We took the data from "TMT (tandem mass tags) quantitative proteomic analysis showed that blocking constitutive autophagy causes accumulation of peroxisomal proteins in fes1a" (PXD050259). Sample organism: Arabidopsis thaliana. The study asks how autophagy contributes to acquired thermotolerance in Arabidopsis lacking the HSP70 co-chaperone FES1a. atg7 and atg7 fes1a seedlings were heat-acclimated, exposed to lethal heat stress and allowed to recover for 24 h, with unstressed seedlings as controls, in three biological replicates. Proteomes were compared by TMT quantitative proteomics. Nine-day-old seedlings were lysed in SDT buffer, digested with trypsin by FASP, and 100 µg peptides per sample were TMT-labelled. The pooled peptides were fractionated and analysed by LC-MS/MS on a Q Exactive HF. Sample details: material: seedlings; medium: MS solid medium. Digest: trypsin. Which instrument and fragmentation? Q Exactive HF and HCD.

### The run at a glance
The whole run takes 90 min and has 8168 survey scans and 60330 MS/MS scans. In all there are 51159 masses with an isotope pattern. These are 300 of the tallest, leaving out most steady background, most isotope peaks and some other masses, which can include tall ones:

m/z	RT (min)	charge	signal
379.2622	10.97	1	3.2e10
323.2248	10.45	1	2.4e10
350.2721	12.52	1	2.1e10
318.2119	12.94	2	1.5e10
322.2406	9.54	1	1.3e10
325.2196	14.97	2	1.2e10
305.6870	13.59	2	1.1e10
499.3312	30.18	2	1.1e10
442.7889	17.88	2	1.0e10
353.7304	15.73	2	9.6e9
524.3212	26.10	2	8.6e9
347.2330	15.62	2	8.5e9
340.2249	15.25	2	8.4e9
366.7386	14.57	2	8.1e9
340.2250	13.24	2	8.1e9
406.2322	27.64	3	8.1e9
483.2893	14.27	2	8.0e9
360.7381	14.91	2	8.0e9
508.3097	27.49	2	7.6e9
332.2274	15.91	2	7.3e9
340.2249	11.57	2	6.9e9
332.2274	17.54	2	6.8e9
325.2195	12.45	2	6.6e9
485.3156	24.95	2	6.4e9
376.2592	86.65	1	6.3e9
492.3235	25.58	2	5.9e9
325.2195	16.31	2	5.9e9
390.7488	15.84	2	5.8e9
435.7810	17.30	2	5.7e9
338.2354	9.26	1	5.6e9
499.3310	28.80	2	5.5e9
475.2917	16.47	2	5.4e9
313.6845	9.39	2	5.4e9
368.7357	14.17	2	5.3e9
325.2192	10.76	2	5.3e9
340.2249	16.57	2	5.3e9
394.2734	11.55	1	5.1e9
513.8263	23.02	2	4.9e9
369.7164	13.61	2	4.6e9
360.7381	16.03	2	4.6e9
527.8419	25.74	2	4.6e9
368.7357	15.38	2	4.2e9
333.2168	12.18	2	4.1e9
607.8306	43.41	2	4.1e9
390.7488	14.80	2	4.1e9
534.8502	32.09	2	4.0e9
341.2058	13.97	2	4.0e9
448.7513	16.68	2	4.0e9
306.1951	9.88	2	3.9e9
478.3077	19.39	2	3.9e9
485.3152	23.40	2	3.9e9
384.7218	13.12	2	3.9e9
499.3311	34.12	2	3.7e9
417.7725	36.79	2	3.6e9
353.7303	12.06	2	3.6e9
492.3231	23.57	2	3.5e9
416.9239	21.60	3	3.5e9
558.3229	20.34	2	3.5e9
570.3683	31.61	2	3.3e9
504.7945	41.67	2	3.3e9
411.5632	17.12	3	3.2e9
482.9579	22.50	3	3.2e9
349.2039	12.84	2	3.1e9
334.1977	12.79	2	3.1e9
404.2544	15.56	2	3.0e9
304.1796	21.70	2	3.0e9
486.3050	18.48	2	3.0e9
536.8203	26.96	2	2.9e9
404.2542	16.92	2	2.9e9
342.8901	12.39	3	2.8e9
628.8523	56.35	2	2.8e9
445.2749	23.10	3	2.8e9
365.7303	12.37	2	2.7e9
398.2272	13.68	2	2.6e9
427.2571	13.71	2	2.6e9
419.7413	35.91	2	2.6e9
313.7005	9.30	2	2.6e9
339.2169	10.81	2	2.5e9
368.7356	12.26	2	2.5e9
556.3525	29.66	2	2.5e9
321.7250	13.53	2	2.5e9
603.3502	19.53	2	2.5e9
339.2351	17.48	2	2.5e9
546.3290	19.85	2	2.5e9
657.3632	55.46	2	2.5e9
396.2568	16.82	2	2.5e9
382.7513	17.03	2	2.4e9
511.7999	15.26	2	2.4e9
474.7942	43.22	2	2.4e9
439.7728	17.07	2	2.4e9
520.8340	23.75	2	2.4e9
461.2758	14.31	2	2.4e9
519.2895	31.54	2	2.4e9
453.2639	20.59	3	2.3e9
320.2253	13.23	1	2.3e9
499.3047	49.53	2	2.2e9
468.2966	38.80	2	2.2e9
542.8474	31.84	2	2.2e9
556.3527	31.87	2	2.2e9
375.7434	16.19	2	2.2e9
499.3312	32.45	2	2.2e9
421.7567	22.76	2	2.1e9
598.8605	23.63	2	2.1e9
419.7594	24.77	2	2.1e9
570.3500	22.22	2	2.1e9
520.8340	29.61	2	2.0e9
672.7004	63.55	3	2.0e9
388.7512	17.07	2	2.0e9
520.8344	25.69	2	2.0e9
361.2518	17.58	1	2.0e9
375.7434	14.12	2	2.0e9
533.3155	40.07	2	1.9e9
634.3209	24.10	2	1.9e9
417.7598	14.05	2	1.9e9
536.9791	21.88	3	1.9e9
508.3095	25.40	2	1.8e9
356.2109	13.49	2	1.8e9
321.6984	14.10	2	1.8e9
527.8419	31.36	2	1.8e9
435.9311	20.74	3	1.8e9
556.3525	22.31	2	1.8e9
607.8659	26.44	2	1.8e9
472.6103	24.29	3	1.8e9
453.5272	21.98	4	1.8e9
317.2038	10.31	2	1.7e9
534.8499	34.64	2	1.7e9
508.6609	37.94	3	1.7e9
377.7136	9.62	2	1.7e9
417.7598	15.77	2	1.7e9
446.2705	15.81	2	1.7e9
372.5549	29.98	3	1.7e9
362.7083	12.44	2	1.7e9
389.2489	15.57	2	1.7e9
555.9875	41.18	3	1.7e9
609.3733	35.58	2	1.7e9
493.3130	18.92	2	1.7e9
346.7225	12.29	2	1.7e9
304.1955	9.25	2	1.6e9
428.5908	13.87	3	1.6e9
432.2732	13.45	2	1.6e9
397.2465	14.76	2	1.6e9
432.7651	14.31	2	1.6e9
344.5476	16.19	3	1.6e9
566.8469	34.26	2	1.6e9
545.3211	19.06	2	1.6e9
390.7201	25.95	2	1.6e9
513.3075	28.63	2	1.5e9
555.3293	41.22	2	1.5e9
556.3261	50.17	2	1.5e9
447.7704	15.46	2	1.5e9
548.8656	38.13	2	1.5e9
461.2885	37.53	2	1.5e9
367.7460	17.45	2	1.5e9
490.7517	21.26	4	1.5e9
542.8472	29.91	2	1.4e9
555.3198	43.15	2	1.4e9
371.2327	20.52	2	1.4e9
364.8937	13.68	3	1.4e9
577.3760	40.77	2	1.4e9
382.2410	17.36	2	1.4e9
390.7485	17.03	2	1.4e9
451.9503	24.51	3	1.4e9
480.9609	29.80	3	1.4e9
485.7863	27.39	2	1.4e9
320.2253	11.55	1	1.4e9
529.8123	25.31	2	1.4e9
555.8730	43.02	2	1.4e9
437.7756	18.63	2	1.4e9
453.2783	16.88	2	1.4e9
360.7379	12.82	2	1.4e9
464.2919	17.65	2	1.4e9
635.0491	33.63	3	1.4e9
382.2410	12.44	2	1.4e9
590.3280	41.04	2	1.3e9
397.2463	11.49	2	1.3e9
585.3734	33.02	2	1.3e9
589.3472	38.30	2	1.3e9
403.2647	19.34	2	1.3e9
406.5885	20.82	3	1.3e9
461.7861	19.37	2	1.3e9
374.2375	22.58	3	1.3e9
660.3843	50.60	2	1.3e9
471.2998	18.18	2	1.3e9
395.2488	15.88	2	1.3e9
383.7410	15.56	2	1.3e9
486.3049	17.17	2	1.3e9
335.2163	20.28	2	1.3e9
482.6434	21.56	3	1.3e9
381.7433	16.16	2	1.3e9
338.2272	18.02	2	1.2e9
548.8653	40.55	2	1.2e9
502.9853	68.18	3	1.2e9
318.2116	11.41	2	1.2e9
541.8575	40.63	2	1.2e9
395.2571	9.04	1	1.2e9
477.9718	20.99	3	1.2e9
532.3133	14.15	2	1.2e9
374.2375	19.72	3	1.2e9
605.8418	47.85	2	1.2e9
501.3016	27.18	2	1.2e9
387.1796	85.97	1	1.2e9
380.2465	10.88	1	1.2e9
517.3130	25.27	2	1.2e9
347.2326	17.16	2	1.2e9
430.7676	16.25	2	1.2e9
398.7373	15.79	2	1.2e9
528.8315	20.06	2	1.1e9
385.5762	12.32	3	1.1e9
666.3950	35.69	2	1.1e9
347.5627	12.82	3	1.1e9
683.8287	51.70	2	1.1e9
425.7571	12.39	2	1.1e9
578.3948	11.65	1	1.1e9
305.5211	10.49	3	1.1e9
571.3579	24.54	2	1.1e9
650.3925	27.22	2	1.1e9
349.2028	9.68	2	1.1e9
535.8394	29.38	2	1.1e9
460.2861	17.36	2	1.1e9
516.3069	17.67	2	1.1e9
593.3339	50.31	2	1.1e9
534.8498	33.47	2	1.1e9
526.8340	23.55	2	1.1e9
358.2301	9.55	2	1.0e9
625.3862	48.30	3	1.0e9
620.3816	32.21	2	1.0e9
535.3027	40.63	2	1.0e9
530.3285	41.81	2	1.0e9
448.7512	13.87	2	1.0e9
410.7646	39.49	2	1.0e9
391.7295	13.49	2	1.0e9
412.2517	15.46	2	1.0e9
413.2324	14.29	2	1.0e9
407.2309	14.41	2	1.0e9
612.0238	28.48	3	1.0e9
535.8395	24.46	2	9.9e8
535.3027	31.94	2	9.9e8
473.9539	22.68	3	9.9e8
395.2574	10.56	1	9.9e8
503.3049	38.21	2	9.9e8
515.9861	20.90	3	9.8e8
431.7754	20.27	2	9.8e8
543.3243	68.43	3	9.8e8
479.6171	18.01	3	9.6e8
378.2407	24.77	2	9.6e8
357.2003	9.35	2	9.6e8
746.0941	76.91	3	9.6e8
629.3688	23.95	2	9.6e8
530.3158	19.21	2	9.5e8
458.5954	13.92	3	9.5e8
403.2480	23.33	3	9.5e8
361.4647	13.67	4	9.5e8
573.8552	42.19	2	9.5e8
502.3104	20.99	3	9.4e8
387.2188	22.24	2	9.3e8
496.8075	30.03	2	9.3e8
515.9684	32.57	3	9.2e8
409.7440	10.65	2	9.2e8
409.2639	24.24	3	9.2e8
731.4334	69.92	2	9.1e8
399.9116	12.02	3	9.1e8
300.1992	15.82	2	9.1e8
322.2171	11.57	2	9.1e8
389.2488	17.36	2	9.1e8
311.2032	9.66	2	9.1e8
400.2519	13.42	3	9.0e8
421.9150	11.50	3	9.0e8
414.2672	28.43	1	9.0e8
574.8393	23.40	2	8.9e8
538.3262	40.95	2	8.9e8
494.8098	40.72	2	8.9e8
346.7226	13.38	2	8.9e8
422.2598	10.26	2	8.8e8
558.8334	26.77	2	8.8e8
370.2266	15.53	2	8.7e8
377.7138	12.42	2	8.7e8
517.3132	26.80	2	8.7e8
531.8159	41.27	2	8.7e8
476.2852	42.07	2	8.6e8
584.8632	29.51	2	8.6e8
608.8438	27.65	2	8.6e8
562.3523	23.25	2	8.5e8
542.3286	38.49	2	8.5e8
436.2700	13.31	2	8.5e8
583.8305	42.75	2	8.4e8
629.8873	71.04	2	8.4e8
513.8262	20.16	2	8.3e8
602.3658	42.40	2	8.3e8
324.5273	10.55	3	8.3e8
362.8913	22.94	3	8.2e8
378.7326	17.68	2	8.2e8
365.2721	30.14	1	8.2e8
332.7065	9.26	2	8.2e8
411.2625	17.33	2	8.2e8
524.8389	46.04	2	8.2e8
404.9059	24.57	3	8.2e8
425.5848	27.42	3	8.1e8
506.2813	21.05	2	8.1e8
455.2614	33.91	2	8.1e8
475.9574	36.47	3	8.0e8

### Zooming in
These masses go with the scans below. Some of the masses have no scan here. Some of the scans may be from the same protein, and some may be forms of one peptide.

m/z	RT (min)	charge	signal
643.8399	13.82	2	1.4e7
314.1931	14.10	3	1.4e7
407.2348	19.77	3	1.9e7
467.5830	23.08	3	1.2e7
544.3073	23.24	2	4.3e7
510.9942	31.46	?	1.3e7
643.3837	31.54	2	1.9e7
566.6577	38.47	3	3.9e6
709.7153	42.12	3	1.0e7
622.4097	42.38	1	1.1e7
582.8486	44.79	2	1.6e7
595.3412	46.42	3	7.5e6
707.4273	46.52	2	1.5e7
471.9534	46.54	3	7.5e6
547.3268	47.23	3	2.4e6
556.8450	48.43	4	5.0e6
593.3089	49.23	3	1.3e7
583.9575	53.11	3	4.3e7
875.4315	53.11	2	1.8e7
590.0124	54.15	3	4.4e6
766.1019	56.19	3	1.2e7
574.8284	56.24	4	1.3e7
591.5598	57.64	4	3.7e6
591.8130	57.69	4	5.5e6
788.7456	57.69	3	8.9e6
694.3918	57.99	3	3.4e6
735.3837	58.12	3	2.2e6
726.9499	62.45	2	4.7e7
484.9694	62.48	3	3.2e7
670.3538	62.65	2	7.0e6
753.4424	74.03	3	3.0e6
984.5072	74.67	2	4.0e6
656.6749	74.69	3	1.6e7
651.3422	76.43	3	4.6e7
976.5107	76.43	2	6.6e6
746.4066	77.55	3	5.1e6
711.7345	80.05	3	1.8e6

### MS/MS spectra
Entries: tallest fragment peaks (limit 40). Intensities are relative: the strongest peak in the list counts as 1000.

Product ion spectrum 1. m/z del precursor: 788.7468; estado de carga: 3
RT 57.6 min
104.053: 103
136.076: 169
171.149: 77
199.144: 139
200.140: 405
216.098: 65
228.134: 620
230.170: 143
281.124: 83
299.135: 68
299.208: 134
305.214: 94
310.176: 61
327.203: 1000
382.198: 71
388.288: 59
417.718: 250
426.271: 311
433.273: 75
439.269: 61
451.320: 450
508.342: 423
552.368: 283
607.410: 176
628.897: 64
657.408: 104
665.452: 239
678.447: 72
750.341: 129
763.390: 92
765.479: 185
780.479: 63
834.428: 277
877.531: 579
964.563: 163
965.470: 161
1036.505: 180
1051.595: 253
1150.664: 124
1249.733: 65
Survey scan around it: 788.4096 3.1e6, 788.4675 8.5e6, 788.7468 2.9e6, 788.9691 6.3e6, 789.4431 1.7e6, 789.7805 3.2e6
Candidate sequences:
#1 [+304.2071]-QSENAMAYDNAVSAVGK[+304.2071] as its M+1 isotope	0.99
Protein: Emb2734 (AXX17_At5g19740, A0A178UQ41)
Peak assignments: 228.134: int(AVG); 451.320: y1; 508.342: y2; 834.428: b5; 765.479: y5; 1036.505: b7; 607.410: y3; 136.076: Imm-Y; 965.470: b6; 104.053: Imm-M; 305.214: cleaved tag; 763.390: b4; 433.273: b1; 678.447: y4

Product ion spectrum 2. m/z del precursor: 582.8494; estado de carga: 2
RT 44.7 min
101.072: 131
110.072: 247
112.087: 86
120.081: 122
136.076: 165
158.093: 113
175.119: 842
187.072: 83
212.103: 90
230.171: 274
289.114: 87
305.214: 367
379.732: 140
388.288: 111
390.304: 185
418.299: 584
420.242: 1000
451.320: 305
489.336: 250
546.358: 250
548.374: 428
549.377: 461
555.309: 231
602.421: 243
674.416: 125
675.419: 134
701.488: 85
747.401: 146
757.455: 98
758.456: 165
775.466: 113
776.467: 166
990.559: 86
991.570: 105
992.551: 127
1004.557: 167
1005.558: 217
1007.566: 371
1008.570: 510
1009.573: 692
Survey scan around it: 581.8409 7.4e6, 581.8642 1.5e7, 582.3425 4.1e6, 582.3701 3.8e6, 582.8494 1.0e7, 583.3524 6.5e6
Candidate sequences:
#1 [+304.2071]-IAIVSSDR	0.99
Protein: ABC transporter E family member 2 (ABCE2, Q8LPJ4)
Peak assignments: 175.119: y1; 418.299: b1; 305.214: cleaved tag; 489.336: b2; 602.421: b3; 390.304: a1; 747.401: y7; 158.093: y1-NH3; 112.087: Imm-R-NH3; 701.488: b4

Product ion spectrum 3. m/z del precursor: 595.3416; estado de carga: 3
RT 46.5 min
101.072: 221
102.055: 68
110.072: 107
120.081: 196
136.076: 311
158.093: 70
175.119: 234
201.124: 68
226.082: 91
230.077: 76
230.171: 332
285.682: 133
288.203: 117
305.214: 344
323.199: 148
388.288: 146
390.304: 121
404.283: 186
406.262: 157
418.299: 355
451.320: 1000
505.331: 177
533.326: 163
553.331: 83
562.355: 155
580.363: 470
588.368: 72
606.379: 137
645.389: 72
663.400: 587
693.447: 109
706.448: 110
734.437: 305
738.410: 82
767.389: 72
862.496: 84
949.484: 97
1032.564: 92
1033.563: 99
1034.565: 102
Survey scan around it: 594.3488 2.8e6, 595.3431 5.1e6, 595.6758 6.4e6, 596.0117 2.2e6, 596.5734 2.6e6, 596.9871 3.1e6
Candidate sequences:
#1 [+304.2071]-ISTGAQNDLEK[+304.2071]	0.99
Protein: ATP-dependent zinc metalloprotease FTSH 3, mitochondrial (FTSH3, Q84WU8) (or a close relative)
Peak assignments: 451.320: y1; 663.400: b4; 580.363: y2; 418.299: b1; 305.214: cleaved tag; 734.437: b5; 101.072: Imm-Q; 505.331: b2; 562.355: y2-H2O; 606.379: b3; 390.304: a1; 693.447: y3; 1034.565: y6-H2O iso2; 1033.563: y6-H2O iso1; 1032.564: y6-H2O; 862.496: b6; 230.077: int(ND); 588.368: b3-H2O; 645.389: b4-H2O; 102.055: Imm-E

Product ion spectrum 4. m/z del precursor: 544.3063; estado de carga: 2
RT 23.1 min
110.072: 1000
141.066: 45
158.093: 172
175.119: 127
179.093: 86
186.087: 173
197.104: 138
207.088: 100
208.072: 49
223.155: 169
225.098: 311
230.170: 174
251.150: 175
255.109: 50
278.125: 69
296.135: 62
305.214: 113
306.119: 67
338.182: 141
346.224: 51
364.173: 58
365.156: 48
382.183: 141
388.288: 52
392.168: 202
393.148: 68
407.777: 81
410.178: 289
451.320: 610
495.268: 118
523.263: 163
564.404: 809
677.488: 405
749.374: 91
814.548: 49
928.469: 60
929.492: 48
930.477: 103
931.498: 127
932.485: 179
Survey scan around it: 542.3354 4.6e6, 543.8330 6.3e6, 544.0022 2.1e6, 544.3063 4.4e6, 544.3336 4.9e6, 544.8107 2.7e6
Candidate sequences:
#1 [+304.2071]-VTYASSR	0.55
#2 other	0.45
Protein: D-3-phosphoglycerate dehydrogenase 3, chloroplastic (PGDH3, Q9LT69), if the peptide is right
Peak assignments: 158.093: y1-NH3; 175.119: y1; 305.214: cleaved tag

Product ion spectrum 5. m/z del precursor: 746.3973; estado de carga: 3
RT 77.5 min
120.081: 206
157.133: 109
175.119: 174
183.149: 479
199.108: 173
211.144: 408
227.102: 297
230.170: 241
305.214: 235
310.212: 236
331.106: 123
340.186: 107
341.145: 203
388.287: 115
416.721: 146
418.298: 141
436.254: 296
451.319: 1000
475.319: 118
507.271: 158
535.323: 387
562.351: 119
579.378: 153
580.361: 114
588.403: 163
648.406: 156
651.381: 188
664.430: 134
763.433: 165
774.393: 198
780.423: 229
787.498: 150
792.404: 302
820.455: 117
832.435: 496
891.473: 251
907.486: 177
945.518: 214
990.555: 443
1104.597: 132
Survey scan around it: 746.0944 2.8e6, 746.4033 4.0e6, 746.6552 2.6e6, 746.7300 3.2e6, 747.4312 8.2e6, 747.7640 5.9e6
Candidate sequences:
#1 [+304.2071]-MVLDGSPENPIEYITVR	0.99
Protein: D-3-phosphoglycerate dehydrogenase 3, chloroplastic (PGDH3, Q9LT69)
Peak assignments: 990.555: y8; 535.323: b2; 436.254: b1; 305.214: cleaved tag; 780.423: y6; 341.145: int(PEN); 651.381: y5; 907.486: b6; 175.119: y1; 763.433: b4; 648.406: b3; 1104.597: y9; 820.455: b5; 340.186: int(PIE)

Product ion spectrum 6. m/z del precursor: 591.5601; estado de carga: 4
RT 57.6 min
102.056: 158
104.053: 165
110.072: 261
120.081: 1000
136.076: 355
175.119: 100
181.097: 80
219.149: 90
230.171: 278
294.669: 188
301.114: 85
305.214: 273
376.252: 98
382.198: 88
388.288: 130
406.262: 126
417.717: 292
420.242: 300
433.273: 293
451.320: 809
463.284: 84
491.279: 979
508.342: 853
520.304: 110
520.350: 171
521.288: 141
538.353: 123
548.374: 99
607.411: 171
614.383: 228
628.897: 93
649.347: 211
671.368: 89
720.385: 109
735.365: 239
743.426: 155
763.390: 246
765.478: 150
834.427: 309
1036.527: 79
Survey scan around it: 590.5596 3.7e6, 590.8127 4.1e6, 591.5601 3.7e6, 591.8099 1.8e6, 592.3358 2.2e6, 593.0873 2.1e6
Candidate sequences:
#1 [+304.2071]-QSENAMAYDNAVSAVGK[+304.2071]	0.99
Protein: Emb2734 (AXX17_At5g19740, A0A178UQ41)
Peak assignments: 508.342: y2; 451.320: y1; 136.076: Imm-Y; 834.427: b5; 433.273: b1; 305.214: cleaved tag; 763.390: b4; 649.347: b3; 607.411: y3; 104.053: Imm-M; 102.056: Imm-E; 765.478: y5; 520.304: b2; 301.114: int(DNA)

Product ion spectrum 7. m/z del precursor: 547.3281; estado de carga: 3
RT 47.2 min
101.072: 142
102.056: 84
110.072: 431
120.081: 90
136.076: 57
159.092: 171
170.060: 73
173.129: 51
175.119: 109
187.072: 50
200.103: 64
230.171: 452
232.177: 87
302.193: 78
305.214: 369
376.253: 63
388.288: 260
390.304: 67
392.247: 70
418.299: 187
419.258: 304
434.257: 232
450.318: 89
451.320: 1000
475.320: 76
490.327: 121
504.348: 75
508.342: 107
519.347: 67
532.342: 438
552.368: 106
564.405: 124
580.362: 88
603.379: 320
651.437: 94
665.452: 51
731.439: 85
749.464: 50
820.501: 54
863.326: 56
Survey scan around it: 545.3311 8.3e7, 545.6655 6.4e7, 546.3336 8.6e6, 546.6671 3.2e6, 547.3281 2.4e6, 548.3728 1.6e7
Candidate sequences:
#1 [+304.2071]-NIAQADASIK[+304.2071] as its M+1 isotope	0.99
Protein: D-3-phosphoglycerate dehydrogenase 3, chloroplastic (PGDH3, Q9LT69)
Peak assignments: 451.320: y1; 532.342: b2; 305.214: cleaved tag; 603.379: b3; 419.258: b1; 101.072: Imm-Q; 564.405: y2; 651.437: y3; 731.439: b4; 504.348: a2

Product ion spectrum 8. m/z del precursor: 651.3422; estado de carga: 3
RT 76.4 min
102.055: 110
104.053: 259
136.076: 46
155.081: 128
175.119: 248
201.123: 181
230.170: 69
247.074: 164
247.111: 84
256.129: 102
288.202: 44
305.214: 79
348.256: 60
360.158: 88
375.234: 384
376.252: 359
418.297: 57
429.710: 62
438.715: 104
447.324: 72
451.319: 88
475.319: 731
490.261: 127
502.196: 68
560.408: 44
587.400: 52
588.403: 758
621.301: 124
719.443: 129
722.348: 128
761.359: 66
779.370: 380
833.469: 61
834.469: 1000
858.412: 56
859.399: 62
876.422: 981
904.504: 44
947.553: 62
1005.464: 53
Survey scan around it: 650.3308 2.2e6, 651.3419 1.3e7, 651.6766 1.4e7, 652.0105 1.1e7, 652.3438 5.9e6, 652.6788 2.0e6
Candidate sequences:
#1 [+304.2071]-AVLMDLEPGTMDSLR	0.50
#2 [+304.2071]-AVLMDLEPGTMDSIR	0.50
The I/L forms fit the peaks equally well.
Protein: Tubulin beta-3 chain (TUBB3, Q9ASR0) (or a close relative)
Peak assignments (best match): 834.469: b5; 876.422: y8; 588.403: b3; 475.319: b2; 375.234: y3; 779.370: y7; 376.252: b1; 104.053: Imm-M; 175.119: y1; 201.123: int(SL); 247.074: int(MD); 719.443: b4; 722.348: y6; 155.081: int(PG); 490.261: y4; 621.301: y5; 102.055: Imm-E; 438.715: y8²⁺; 256.129: int(PGT); 360.158: int(LMD); 305.214: cleaved tag; 447.324: a2; 502.196: int(PGTMD); 761.359: y7-H2O; 429.710: y8-H2O²⁺; 859.399: y8-NH3; 947.553: b6; 348.256: a1; 858.412: y8-H2O; 1005.464: y9; 560.408: a3; 288.202: y2

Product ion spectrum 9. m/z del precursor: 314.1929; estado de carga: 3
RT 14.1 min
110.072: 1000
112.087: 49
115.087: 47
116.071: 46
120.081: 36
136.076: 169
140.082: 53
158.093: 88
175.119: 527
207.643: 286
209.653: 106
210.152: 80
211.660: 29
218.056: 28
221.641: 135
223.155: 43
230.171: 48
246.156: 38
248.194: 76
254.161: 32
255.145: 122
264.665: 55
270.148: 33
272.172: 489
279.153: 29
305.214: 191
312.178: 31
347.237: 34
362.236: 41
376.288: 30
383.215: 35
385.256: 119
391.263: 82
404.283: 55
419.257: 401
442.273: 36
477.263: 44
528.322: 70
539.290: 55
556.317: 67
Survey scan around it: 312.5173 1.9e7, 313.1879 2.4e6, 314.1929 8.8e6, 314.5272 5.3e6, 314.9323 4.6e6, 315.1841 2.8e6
Candidate sequences: none found

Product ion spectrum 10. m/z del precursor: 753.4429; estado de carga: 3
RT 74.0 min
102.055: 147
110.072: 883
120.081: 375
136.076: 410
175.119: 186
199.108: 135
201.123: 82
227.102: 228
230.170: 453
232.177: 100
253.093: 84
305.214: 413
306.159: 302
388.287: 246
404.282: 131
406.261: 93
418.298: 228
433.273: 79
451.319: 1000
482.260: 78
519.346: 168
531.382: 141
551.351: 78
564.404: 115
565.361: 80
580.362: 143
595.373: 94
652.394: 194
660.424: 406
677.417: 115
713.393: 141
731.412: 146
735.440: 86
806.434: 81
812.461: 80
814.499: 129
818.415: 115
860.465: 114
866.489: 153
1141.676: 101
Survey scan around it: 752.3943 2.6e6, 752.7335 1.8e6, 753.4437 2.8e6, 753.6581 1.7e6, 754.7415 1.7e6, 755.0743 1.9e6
Candidate sequences:
#1 [+304.2071]-LLEPGLVDHIDVSNK[+304.2071] as its M+1 isotope	0.99
Protein: ATP-dependent zinc metalloprotease FTSH 3, mitochondrial (FTSH3, Q84WU8)
Peak assignments: 451.319: y1; 110.072: Imm-H; 305.214: cleaved tag; 660.424: b3; 227.102: int(EP); 418.298: b1; 652.394: y3; 866.489: y5; 102.055: Imm-E; 531.382: b2; 199.108: int(EP-CO); 814.499: b5; 1141.676: b8; 253.093: int(DH); 565.361: y2; 482.260: int(PGLVD)

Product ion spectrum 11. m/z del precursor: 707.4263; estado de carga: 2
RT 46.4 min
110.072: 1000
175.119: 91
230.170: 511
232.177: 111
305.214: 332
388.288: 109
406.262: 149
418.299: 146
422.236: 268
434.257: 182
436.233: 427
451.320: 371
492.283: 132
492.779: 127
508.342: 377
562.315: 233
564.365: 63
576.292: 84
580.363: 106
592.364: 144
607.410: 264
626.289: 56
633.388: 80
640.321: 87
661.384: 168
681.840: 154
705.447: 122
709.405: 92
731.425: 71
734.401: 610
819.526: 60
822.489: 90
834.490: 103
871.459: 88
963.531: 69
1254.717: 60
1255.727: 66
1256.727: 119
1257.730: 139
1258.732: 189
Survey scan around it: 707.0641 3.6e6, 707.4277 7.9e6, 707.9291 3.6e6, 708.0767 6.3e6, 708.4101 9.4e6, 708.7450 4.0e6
Candidate sequences:
#1 [+304.2071]-TSVLEEK[+304.2071]	0.99
Protein: Emb2734 (AXX17_At5g19740, A0A178UQ41)
Peak assignments: 451.320: y1; 305.214: cleaved tag; 406.262: b1; 592.364: b3; 705.447: b4; 580.363: y2; 834.490: b5; 709.405: y3; 822.489: y4; 963.531: b6; 564.365: a3

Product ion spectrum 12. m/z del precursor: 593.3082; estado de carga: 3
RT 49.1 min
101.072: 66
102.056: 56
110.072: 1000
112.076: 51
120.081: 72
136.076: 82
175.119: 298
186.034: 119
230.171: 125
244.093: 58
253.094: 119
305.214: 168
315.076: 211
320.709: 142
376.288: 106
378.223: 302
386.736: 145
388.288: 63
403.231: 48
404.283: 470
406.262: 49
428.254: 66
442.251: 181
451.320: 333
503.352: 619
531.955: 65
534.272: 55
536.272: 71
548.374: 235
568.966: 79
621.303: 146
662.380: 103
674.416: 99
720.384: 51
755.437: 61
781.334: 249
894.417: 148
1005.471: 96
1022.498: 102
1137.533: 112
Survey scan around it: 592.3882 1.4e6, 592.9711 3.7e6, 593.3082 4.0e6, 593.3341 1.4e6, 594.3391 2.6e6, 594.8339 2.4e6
Candidate sequences:
#1 [+304.2071]-VVHDQLC[+57.0215]SMVER as its M+1 isotope	0.99
Protein: Emb2734 (AXX17_At5g19740, A0A178UQ41)
Peak assignments: 110.072: Imm-H; 503.352: b2; 404.283: b1; 378.223: b4²⁺; 175.119: y1; 781.334: y6; 442.251: b5²⁺; 305.214: cleaved tag; 894.417: y7; 621.303: y5; 320.709: b3²⁺; 253.094: int(HD); 376.288: a1; 101.072: Imm-Q; 755.437: b4; 244.093: int(DQ); 102.056: Imm-E; 534.272: y4; 403.231: y3

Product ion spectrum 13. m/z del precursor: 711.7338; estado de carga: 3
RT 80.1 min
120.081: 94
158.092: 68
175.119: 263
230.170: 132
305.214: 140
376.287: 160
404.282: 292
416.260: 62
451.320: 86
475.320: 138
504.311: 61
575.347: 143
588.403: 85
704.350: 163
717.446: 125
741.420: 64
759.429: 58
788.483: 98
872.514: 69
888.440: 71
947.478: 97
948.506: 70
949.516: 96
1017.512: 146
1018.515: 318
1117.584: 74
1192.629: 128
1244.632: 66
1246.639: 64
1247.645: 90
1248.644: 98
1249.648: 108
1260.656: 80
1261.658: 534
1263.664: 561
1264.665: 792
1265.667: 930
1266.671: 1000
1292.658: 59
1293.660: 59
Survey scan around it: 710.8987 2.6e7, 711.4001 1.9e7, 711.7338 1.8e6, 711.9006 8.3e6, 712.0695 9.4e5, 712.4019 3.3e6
Candidate sequences:
#1 [+304.2071]-QAAPSIIFIDEIDAIGR	0.90
Protein: ATP-dependent zinc metalloprotease FTSH 3, mitochondrial (FTSH3, Q84WU8)
Peak assignments: 175.119: y1; 575.347: b3; 305.214: cleaved tag; 120.081: Imm-F; 888.440: y8; 872.514: b6; 158.092: y1-NH3; 741.420: b5-H2O; 416.260: y4; 504.311: b2; 759.429: b5
Probable co-eluting peptide: [+304.2071]-VALEAC[+57.0215]VQAR/2 at m/z 710.90, with 475.320: b2; 588.403: b3; 704.350: y6; 717.446: b4; 788.483: b5; 948.506: b6; 1017.512: y9

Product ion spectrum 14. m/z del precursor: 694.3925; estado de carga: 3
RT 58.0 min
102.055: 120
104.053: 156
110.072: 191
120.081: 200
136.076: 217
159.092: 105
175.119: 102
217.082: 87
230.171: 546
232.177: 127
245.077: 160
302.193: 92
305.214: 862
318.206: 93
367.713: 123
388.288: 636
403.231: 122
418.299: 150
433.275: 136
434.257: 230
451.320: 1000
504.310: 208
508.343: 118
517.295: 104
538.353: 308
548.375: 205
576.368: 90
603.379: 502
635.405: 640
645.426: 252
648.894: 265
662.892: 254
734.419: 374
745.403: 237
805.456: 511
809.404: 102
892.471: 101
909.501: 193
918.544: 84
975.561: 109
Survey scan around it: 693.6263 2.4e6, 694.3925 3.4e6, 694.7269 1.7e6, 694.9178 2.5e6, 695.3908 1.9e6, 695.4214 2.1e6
Candidate sequences:
#1 [+304.2071]-QAVMAIGVDEQPSK[+304.2071]	0.99
Protein: D-3-phosphoglycerate dehydrogenase 3, chloroplastic (PGDH3, Q9LT69)
Peak assignments: 451.320: y1; 305.214: cleaved tag; 635.405: y3; 805.456: b5; 603.379: b3; 734.419: b4; 538.353: y2; 504.310: b2; 245.077: int(DE); 104.053: Imm-M; 433.275: b1; 102.055: Imm-E; 975.561: b7; 318.206: y3²⁺; 217.082: int(DE-CO); 918.544: b6

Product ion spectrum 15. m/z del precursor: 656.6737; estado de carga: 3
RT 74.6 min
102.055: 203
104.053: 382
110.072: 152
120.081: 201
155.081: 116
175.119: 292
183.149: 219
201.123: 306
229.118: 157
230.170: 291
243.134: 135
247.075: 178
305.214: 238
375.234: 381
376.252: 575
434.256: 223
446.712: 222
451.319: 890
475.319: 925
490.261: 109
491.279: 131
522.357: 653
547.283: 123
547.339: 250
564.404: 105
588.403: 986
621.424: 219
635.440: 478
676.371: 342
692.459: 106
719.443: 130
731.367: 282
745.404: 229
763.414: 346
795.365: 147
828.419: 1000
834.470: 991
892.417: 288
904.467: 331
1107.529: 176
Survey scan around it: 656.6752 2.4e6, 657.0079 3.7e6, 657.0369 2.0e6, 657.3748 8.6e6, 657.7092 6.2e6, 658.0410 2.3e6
Candidate sequences:
#1 [+304.2071]-AVLMDLEPGTM[+15.9949]DSLR	0.50
#2 [+304.2071]-AVLMDLEPGTM[+15.9949]DSIR	0.50
The I/L forms fit the peaks equally well.
Protein: Tubulin beta-3 chain (TUBB3, Q9ASR0) (or a close relative)
Peak assignments (best match): 828.419: y8-CH4SO; 834.470: b5; 588.403: b3; 475.319: b2; 376.252: b1; 104.053: Imm-M; 375.234: y3; 201.123: int(SL); 175.119: y1; 892.417: y8; 731.367: y7-CH4SO; 305.214: cleaved tag; 446.712: y8²⁺; 102.055: Imm-E; 247.075: int(MD); 229.118: int(DL); 795.365: y7; 243.134: int(LE); 719.443: b4; 155.081: int(PG); 490.261: y4

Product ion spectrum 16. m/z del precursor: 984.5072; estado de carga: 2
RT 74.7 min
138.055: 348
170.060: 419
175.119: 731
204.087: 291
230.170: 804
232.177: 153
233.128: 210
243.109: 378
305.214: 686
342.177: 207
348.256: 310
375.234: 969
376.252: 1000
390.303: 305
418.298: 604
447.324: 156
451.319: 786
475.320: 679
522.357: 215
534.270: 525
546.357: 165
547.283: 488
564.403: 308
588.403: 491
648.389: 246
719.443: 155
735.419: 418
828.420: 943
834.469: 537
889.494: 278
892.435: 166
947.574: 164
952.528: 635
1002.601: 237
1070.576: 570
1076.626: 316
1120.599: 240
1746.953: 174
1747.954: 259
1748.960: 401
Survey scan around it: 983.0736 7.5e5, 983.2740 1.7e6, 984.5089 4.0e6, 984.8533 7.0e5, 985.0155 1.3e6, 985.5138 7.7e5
Candidate sequences:
#1 [+304.2071]-AVLMDLEPGTM[+15.9949]DSLR	0.50
#2 [+304.2071]-AVLMDLEPGTM[+15.9949]DSIR	0.50
The I/L forms fit the peaks equally well.
Protein: Tubulin beta-3 chain (TUBB3, Q9ASR0) (or a close relative)
Peak assignments (best match): 376.252: b1; 375.234: y3; 828.420: y8-CH4SO; 175.119: y1; 305.214: cleaved tag; 475.320: b2; 834.469: b5; 588.403: b3; 348.256: a1; 447.324: a2; 719.443: b4

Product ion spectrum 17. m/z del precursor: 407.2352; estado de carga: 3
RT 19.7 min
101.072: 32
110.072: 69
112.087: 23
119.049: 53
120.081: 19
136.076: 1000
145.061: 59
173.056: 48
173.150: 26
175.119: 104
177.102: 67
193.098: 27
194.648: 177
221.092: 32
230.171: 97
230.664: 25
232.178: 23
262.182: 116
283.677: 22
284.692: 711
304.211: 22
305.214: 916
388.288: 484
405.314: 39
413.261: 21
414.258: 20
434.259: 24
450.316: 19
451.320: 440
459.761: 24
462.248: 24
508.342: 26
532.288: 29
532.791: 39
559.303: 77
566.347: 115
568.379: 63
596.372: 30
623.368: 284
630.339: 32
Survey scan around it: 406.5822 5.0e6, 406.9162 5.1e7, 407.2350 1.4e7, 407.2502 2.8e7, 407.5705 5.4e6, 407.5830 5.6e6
Candidate sequences:
#1 [+304.2071]-ERAPGMVR	0.85
#2 other	0.15
Protein: Emb2734 (AXX17_At5g19740, A0A178UQ41)
Peak assignments: 305.214: cleaved tag; 175.119: y1; 559.303: y5; 630.339: y6; 434.259: b1; 462.248: y4; 112.087: Imm-R-NH3

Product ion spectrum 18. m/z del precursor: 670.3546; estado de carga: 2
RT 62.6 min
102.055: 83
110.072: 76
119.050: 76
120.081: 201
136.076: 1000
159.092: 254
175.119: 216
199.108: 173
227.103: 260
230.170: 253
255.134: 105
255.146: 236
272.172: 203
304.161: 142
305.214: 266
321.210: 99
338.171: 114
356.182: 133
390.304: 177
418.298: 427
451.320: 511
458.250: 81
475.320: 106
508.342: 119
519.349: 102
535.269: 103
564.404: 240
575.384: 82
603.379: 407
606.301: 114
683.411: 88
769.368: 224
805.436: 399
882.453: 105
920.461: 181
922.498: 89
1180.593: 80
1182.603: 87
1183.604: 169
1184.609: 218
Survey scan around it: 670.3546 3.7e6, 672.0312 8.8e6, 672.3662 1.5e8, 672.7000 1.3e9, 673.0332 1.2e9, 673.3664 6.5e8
Candidate sequences:
#1 [+304.2071]-DDAYLWPR	0.99
Protein: Emb2734 (AXX17_At5g19740, A0A178UQ41)
Peak assignments: 136.076: Imm-Y; 805.436: y6; 305.214: cleaved tag; 159.092: Imm-W; 255.146: y2-NH3; 769.368: b4; 175.119: y1; 272.172: y2; 920.461: y7; 606.301: b3; 882.453: b5; 535.269: b2; 458.250: y3

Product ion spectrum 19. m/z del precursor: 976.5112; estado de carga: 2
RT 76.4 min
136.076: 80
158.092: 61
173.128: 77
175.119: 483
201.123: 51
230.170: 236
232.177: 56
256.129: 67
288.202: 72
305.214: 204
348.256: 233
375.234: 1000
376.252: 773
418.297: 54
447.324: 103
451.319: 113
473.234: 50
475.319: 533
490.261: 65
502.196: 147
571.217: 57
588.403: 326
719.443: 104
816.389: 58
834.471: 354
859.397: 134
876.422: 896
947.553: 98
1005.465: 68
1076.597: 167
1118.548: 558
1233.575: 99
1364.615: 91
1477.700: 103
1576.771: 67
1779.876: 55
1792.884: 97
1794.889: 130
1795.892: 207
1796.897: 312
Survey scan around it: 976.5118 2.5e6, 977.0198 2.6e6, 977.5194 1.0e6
Candidate sequences:
#1 [+304.2071]-AVLMDLEPGTMDSLR	0.50
#2 [+304.2071]-AVLMDLEPGTMDSIR	0.50
The I/L forms fit the peaks equally well.
Protein: Tubulin beta-3 chain (TUBB3, Q9ASR0) (or a close relative)
Peak assignments (best match): 375.234: y3; 876.422: y8; 376.252: b1; 1118.548: y10; 475.319: b2; 175.119: y1; 834.471: b5; 588.403: b3; 348.256: a1; 305.214: cleaved tag; 1076.597: b7; 502.196: int(PGTMD); 859.397: y8-NH3; 719.443: b4; 1477.700: y13; 447.324: a2; 1233.575: y11; 947.553: b6; 1364.615: y12; 173.128: int(SL-CO); 288.202: y2; 1005.465: y9; 256.129: int(PGT); 1576.771: y14; 490.261: y4; 158.092: y1-NH3; 201.123: int(SL); 473.234: y4-NH3

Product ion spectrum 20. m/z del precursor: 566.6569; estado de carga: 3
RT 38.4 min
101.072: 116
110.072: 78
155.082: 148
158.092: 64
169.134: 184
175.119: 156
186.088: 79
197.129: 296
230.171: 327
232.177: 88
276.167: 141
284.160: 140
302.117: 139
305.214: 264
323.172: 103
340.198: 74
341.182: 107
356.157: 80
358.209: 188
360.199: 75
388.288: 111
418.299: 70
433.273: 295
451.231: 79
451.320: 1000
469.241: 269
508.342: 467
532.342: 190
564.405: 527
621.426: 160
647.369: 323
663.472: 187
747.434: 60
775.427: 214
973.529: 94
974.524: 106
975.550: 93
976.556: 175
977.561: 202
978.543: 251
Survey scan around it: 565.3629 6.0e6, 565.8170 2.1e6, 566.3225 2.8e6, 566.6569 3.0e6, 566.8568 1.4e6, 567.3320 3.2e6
Candidate sequences:
#1 [+304.2071]-QVDQPGM[+15.9949]IGK[+304.2071] as its M+1 isotope	0.98
Protein: D-3-phosphoglycerate dehydrogenase 3, chloroplastic (PGDH3, Q9LT69)
Peak assignments: 451.320: y1; 508.342: y2; 647.369: b3; 433.273: b1; 305.214: cleaved tag; 775.427: b4; 532.342: b2; 621.426: y3; 302.117: int(PGM[+15.9949]); 101.072: Imm-Q; 747.434: a4

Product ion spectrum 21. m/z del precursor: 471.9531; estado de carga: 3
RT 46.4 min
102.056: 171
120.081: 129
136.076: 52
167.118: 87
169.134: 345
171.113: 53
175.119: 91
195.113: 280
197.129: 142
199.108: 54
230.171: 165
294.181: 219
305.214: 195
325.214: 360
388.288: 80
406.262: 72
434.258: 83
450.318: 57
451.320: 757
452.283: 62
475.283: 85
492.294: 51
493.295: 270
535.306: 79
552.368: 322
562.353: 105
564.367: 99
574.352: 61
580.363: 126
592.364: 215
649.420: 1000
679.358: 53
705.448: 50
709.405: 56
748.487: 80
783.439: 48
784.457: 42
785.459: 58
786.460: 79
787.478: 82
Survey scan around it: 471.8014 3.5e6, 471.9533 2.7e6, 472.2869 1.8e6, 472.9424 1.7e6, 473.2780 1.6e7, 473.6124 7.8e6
The same neutral mass as scan 11, in a different charge state and at about the same time. Recurring here: that scan's b1, b3, b4, y1, y2 and y3.
Candidate sequences:
#1 [+304.2071]-TSVLEEK[+304.2071]	0.99
Protein: Emb2734 (AXX17_At5g19740, A0A178UQ41)
Peak assignments: 451.320: y1; 493.295: b2; 592.364: b3; 305.214: cleaved tag; 102.056: Imm-E; 580.363: y2; 562.353: y2-H2O; 564.367: a3; 475.283: b2-H2O; 406.262: b1; 574.352: b3-H2O; 709.405: y3; 705.448: b4

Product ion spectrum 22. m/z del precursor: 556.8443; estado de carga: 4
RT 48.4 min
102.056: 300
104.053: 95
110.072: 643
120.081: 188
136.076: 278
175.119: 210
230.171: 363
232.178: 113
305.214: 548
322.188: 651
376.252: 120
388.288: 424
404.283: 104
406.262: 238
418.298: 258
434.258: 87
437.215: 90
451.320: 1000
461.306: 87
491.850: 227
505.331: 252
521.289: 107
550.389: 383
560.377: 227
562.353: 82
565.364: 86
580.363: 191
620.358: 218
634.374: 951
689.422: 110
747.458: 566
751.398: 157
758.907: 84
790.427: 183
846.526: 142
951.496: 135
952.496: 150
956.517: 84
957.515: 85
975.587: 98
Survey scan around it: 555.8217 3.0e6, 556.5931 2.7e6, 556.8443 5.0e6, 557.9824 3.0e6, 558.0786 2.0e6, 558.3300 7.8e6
Candidate sequences:
#1 [+304.2071]-TVELVEEHK[+304.2071]VK[+304.2071] as its M+1 isotope	0.99
Protein: ATP-dependent zinc metalloprotease FTSH 3, mitochondrial (FTSH3, Q84WU8)
Peak assignments: 451.320: y1; 634.374: b3; 110.072: Imm-H; 747.458: b4; 305.214: cleaved tag; 550.389: y2; 102.056: Imm-E; 505.331: b2; 406.262: b1; 560.377: y4²⁺; 491.850: y3²⁺; 846.526: b5; 689.422: y6²⁺

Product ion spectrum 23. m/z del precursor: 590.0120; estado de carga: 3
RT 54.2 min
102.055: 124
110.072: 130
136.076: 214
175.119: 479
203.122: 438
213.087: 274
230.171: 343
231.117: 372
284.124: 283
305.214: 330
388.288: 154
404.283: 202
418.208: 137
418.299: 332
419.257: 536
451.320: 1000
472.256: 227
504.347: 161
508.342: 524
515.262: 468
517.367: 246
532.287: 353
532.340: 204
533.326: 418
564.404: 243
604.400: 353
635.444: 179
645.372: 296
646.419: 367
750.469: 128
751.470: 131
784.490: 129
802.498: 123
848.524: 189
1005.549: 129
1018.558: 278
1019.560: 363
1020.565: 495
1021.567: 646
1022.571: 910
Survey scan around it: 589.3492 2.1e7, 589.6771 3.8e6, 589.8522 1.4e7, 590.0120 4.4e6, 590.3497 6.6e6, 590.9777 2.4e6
Candidate sequences: none found

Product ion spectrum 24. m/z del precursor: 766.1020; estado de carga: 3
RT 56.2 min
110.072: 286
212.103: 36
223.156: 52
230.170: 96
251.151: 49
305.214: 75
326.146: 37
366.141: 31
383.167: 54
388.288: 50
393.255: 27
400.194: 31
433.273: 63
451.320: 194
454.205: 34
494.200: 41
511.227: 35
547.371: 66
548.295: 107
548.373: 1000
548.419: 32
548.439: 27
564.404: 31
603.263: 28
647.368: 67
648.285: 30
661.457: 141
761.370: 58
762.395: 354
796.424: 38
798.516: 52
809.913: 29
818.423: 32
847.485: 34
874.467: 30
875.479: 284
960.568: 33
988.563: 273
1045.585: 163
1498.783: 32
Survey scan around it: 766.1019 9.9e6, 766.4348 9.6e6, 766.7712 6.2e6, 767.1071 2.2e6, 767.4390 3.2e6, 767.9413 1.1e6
Candidate sequences:
#1 [+304.2071]-QDVDLLGPNNQHLPK[+304.2071]	0.99
Protein: Emb2734 (AXX17_At5g19740, A0A178UQ41)
Peak assignments: 548.373: y2; 762.395: b4; 110.072: Imm-H; 875.479: b5; 988.563: b6; 451.320: y1; 1045.585: b7; 661.457: y3; 548.295: b2; 305.214: cleaved tag; 647.368: b3; 433.273: b1; 383.167: int(GPNN); 223.156: int(HL-CO); 798.516: y4; 251.151: int(HL); 326.146: int(PNN); 212.103: int(PN); 454.205: int(PNNQ); 847.485: a5; 960.568: a6; 1498.783: b11; 818.423: b12²⁺; 809.913: b12-NH3²⁺

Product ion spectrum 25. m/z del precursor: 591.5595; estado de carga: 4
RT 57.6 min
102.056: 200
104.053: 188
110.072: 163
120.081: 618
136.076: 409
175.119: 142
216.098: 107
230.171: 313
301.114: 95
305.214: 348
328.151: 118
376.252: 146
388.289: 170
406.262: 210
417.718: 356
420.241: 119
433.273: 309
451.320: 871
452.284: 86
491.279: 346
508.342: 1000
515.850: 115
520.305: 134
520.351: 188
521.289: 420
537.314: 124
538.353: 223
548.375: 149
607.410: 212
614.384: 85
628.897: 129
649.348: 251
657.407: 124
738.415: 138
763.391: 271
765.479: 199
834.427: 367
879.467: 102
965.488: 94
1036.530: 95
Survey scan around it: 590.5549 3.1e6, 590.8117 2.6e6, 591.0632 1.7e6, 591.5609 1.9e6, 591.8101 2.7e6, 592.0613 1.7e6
The same precursor as scan 6 and at about the same time. Shared peaks include that scan's b2, b3, b4, b5, y1, y2, y3 and y5.
Candidate sequences:
#1 [+304.2071]-QSENAMAYDNAVSAVGK[+304.2071]	0.99
Protein: Emb2734 (AXX17_At5g19740, A0A178UQ41)
Peak assignments: 508.342: y2; 451.320: y1; 136.076: Imm-Y; 834.427: b5; 305.214: cleaved tag; 433.273: b1; 763.391: b4; 649.348: b3; 607.410: y3; 102.056: Imm-E; 765.479: y5; 104.053: Imm-M; 520.305: b2; 301.114: int(DNA)

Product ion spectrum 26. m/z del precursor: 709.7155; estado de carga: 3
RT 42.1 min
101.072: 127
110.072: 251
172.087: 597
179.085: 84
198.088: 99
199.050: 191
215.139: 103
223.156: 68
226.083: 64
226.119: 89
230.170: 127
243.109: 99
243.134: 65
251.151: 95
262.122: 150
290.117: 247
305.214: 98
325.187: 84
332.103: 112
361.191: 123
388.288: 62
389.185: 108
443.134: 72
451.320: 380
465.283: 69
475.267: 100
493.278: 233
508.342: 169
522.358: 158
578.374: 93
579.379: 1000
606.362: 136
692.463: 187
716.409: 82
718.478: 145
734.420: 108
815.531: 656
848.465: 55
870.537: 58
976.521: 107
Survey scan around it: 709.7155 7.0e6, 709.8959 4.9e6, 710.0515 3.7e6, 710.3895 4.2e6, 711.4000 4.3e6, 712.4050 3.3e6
Candidate sequences:
#1 EILHIQGGQC[+57.0215]GNQIGAK[+304.2071]	0.99
Protein: Tubulin beta-3 chain (TUBB3, Q9ASR0) (or a close relative)
Peak assignments: 579.379: y3; 451.320: y1; 110.072: Imm-H; 493.278: b4; 692.463: y4; 522.358: y2; 606.362: b5; 101.072: Imm-Q; 332.103: int(C[+57.0215]GN); 734.420: b6; 976.521: b9; 215.139: a2; 475.267: b4-H2O; 243.109: int(NQ); 305.214: cleaved tag; 251.151: int(LH); 716.409: b6-H2O; 465.283: a4; 223.156: int(LH-CO); 243.134: b2; 848.465: b8

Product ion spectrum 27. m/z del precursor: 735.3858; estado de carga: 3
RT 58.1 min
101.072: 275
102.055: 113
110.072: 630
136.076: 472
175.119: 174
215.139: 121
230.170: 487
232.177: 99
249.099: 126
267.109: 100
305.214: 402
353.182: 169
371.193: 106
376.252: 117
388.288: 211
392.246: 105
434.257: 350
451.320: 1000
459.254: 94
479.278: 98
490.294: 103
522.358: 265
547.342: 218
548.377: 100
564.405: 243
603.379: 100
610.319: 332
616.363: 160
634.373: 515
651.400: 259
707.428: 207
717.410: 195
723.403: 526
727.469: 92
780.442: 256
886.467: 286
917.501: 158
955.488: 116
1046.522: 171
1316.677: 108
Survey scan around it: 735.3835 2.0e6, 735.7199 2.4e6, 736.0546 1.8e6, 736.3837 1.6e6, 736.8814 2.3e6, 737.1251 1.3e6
Candidate sequences:
#1 [+304.2071]-SSMLYC[+57.0215]IQHEEAK[+304.2071]	0.99
Protein: Emb2734 (AXX17_At5g19740, A0A178UQ41)
Peak assignments: 451.320: y1; 110.072: Imm-H; 723.403: b4; 634.373: y3-NH3; 136.076: Imm-Y; 305.214: cleaved tag; 610.319: b3; 886.467: b5; 101.072: Imm-Q; 522.358: y2; 651.400: y3; 780.442: y4; 917.501: y5; 249.099: int(HE-H2O); 102.055: Imm-E; 392.246: b1; 267.109: int(HE); 479.278: b2; 459.254: y5²⁺

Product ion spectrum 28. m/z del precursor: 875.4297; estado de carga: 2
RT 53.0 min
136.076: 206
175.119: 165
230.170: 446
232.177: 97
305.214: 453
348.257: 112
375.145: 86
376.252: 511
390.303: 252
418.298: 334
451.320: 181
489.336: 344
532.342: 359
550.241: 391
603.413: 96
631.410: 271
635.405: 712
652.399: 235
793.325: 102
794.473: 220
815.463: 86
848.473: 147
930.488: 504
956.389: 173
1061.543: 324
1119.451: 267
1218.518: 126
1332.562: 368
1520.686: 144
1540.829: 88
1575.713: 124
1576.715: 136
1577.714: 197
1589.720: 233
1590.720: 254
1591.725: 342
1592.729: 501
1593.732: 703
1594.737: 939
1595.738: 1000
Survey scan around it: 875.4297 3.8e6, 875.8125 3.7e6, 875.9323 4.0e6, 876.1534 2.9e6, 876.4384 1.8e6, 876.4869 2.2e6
Candidate sequences:
#1 [+304.2071]-INVYYNEASC[+57.0215]GR	0.99
Protein: Tubulin beta-3 chain (TUBB3, Q9ASR0)
Peak assignments: 305.214: cleaved tag; 550.241: y5; 1332.562: y11; 532.342: b2; 418.298: b1; 631.410: b3; 1119.451: y9; 390.303: a1; 794.473: b4; 136.076: Imm-Y; 956.389: y8; 175.119: y1; 1218.518: y10; 793.325: y7; 603.413: a3; 375.145: y3-NH3
Probable co-eluting peptide: [+304.2071]-AIYYDPETGK[+304.2071]EDPSK[+304.2071]/3 at m/z 875.81, with 451.320: y1; 489.336: b2; 635.405: y3; 652.399: b3; 815.463: b4; 930.488: b5

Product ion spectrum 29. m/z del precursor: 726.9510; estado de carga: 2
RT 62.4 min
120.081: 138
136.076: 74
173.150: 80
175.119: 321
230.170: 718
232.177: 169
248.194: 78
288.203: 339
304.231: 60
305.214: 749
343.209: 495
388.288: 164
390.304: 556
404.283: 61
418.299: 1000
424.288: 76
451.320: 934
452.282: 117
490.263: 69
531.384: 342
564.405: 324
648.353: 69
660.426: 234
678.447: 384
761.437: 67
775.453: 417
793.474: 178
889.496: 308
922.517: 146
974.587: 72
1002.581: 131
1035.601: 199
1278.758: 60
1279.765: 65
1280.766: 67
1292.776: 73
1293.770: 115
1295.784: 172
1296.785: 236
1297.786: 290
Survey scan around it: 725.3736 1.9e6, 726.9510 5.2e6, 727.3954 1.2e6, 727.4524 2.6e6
Candidate sequences:
#1 [+304.2071]-ILEDNLK[+304.2071]	0.99
Protein: ABC transporter E family member 2 (ABCE2, Q8LPJ4)
Peak assignments: 418.299: b1; 451.320: y1; 305.214: cleaved tag; 390.304: a1; 775.453: b4; 678.447: y3; 531.384: b2; 564.405: y2; 889.496: b5; 660.426: b3; 1035.601: y6; 793.474: y4; 922.517: y5; 1002.581: b6; 974.587: a6

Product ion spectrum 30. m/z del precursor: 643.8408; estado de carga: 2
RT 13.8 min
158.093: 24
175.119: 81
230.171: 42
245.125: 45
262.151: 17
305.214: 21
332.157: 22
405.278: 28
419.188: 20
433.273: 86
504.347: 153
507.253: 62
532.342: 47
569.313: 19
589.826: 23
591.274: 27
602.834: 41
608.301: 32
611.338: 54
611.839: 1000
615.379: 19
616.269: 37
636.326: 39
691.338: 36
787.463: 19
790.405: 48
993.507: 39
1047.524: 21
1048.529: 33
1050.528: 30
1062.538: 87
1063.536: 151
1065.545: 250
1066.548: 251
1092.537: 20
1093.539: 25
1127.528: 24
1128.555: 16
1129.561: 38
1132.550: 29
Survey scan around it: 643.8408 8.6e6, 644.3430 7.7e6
Candidate sequences:
#1 [+304.2071]-QVM[+15.9949]TASSSR	0.99
Protein: Emb2734 (AXX17_At5g19740, A0A178UQ41)
Peak assignments: 611.839: p-CH4SO²⁺; 504.347: a2; 433.273: b1; 175.119: y1; 507.253: y5; 790.405: y8-CH4SO; 532.342: b2; 245.125: y2-NH3; 691.338: y7-CH4SO; 608.301: y6; 405.278: a1; 591.274: y6-NH3; 158.093: y1-NH3; 332.157: y3-NH3; 305.214: cleaved tag; 419.188: y4-NH3; 787.463: b5-CH4SO; 615.379: b3-CH4SO; 262.151: y2

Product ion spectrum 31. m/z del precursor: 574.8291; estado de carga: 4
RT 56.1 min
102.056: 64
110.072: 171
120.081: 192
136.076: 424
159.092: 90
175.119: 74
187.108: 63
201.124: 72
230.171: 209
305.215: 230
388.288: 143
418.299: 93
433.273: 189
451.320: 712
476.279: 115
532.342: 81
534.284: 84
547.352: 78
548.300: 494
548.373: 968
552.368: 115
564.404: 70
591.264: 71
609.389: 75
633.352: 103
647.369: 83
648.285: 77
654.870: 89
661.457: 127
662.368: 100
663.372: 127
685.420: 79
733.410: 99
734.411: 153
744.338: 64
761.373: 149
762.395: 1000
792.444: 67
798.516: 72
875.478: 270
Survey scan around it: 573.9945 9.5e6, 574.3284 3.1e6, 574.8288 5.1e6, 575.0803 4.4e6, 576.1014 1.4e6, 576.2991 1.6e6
The same neutral mass as scan 24, in a different charge state and at about the same time. Recurring here: that scan's b2, b3, b4, b5, y1, y2, y3 and y4.
Candidate sequences:
#1 [+304.2071]-QDVDLLGPNNQHLPK[+304.2071]	0.99
Protein: Emb2734 (AXX17_At5g19740, A0A178UQ41)
Peak assignments: 762.395: b4; 548.373: y2; 451.320: y1; 548.300: b2; 875.478: b5; 305.215: cleaved tag; 433.273: b1; 110.072: Imm-H; 661.457: y3; 654.870: y9²⁺; 647.369: b3; 798.516: y4; 591.264: int(PNNQH)

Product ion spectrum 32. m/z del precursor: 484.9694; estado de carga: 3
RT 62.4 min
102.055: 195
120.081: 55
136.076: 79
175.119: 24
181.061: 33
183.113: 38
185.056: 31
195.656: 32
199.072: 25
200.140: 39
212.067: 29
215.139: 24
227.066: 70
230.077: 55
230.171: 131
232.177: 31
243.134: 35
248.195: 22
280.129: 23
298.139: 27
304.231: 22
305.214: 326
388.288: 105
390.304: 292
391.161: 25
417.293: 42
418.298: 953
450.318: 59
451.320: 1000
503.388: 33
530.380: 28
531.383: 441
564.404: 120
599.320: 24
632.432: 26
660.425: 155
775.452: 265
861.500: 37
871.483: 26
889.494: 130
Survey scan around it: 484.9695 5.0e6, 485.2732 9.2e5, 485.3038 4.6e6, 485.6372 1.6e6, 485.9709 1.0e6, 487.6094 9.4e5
The same neutral mass as scan 29, in a different charge state and at about the same time. Shared peaks include scan 29's b1, b2, b3, b4, b5, y1 and y2.
Candidate sequences:
#1 [+304.2071]-ILEDNLK[+304.2071]	0.98
Protein: ABC transporter E family member 2 (ABCE2, Q8LPJ4)
Peak assignments: 451.320: y1; 418.298: b1; 531.383: b2; 305.214: cleaved tag; 390.304: a1; 775.452: b4; 102.055: Imm-E; 660.425: b3; 889.494: b5; 564.404: y2; 230.077: int(DN); 861.500: a5; 243.134: int(LE); 503.388: a2; 632.432: a3; 871.483: b5-H2O; 215.139: int(LE-CO)

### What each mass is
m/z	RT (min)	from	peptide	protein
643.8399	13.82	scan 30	[+304.2071]-QVM[+15.9949]TASSSR	Emb2734 (A0A178UQ41)
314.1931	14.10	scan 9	unknown	-
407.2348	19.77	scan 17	[+304.2071]-ERAPGMVR	Emb2734 (A0A178UQ41)
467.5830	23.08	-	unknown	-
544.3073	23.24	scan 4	[+304.2071]-VTYASSR (uncertain)	PGDH3, if the peptide is right
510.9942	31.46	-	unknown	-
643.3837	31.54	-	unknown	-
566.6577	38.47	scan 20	[+304.2071]-QVDQPGM[+15.9949]IGK[+304.2071] as its M+1 isotope	PGDH3
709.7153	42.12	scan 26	EILHIQGGQC[+57.0215]GNQIGAK[+304.2071]	TUBB3 (or a close relative)
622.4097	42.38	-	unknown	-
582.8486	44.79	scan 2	[+304.2071]-IAIVSSDR	ABCE2
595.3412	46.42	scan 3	[+304.2071]-ISTGAQNDLEK[+304.2071]	FTSH3 (or a close relative)
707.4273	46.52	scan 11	[+304.2071]-TSVLEEK[+304.2071]	Emb2734 (A0A178UQ41)
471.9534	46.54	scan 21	[+304.2071]-TSVLEEK[+304.2071]	Emb2734 (A0A178UQ41)
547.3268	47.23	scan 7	[+304.2071]-NIAQADASIK[+304.2071] as its M+1 isotope	PGDH3
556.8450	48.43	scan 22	[+304.2071]-TVELVEEHK[+304.2071]VK[+304.2071] as its M+1 isotope	FTSH3
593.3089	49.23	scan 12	[+304.2071]-VVHDQLC[+57.0215]SMVER as its M+1 isotope	Emb2734 (A0A178UQ41)
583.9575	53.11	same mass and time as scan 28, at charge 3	[+304.2071]-INVYYNEASC[+57.0215]GR	TUBB3
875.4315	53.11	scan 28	[+304.2071]-INVYYNEASC[+57.0215]GR	TUBB3
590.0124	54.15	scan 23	unknown	-
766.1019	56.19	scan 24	[+304.2071]-QDVDLLGPNNQHLPK[+304.2071]	Emb2734 (A0A178UQ41)
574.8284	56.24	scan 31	[+304.2071]-QDVDLLGPNNQHLPK[+304.2071]	Emb2734 (A0A178UQ41)
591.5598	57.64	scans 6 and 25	[+304.2071]-QSENAMAYDNAVSAVGK[+304.2071]	Emb2734 (A0A178UQ41)
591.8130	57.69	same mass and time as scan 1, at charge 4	[+304.2071]-QSENAMAYDNAVSAVGK[+304.2071] as its M+1 isotope	Emb2734 (A0A178UQ41)
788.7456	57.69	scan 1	[+304.2071]-QSENAMAYDNAVSAVGK[+304.2071] as its M+1 isotope	Emb2734 (A0A178UQ41)
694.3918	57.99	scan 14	[+304.2071]-QAVMAIGVDEQPSK[+304.2071]	PGDH3
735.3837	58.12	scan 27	[+304.2071]-SSMLYC[+57.0215]IQHEEAK[+304.2071]	Emb2734 (A0A178UQ41)
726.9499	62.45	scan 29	[+304.2071]-ILEDNLK[+304.2071]	ABCE2
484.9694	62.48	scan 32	[+304.2071]-ILEDNLK[+304.2071]	ABCE2
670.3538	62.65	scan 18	[+304.2071]-DDAYLWPR	Emb2734 (A0A178UQ41)
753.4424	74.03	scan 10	[+304.2071]-LLEPGLVDHIDVSNK[+304.2071] as its M+1 isotope	FTSH3
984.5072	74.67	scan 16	[+304.2071]-AVLMDLEPGTM[+15.9949]DSLR (I or L uncertain)	TUBB3 (or a close relative)
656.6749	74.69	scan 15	[+304.2071]-AVLMDLEPGTM[+15.9949]DSLR (I or L uncertain)	TUBB3 (or a close relative)
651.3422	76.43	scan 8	[+304.2071]-AVLMDLEPGTMDSLR (I or L uncertain)	TUBB3 (or a close relative)
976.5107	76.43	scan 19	[+304.2071]-AVLMDLEPGTMDSLR (I or L uncertain)	TUBB3 (or a close relative)
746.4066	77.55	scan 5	[+304.2071]-MVLDGSPENPIEYITVR	PGDH3
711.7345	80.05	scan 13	[+304.2071]-QAAPSIIFIDEIDAIGR	FTSH3

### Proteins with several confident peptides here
- Scans 1, 6, 11, 12, 17, 18, 21, 24, 25, 27, 30 and 31: 8 peptides of Emb2734 (AXX17_At5g19740, A0A178UQ41). These scans cover residues 88-95, 106-118, 307-314, 683-689, 818-826, 981-997 and 1030-1056 of its 1116 residues.
- Scans 2, 29 and 32: 2 peptides of ABC transporter E family member 2 (ABCE2, Q8LPJ4). These scans cover residues 8-15 and 159-165 of its 605 residues.
- Scans 3, 10, 13 and 22: 4 peptides of ATP-dependent zinc metalloprotease FTSH 3, mitochondrial (FTSH3, Q84WU8). These scans cover residues 168-182, 412-428, 655-665 and 724-734 of its 809 residues. 1 of the peptides could also come from a close relative.
- Scans 5, 7, 14 and 20: 4 peptides of D-3-phosphoglycerate dehydrogenase 3, chloroplastic (PGDH3, Q9LT69). These scans cover residues 160-169, 453-469, 521-530 and 555-568 of its 588 residues. Scan 4 may belong here too.
- Scans 8, 15, 16, 19, 26 and 28: 3 peptides of Tubulin beta-3 chain (TUBB3, Q9ASR0). These scans cover residues 3-19, 47-58 and 63-77 of its 450 residues. 2 of the peptides could also come from a close relative.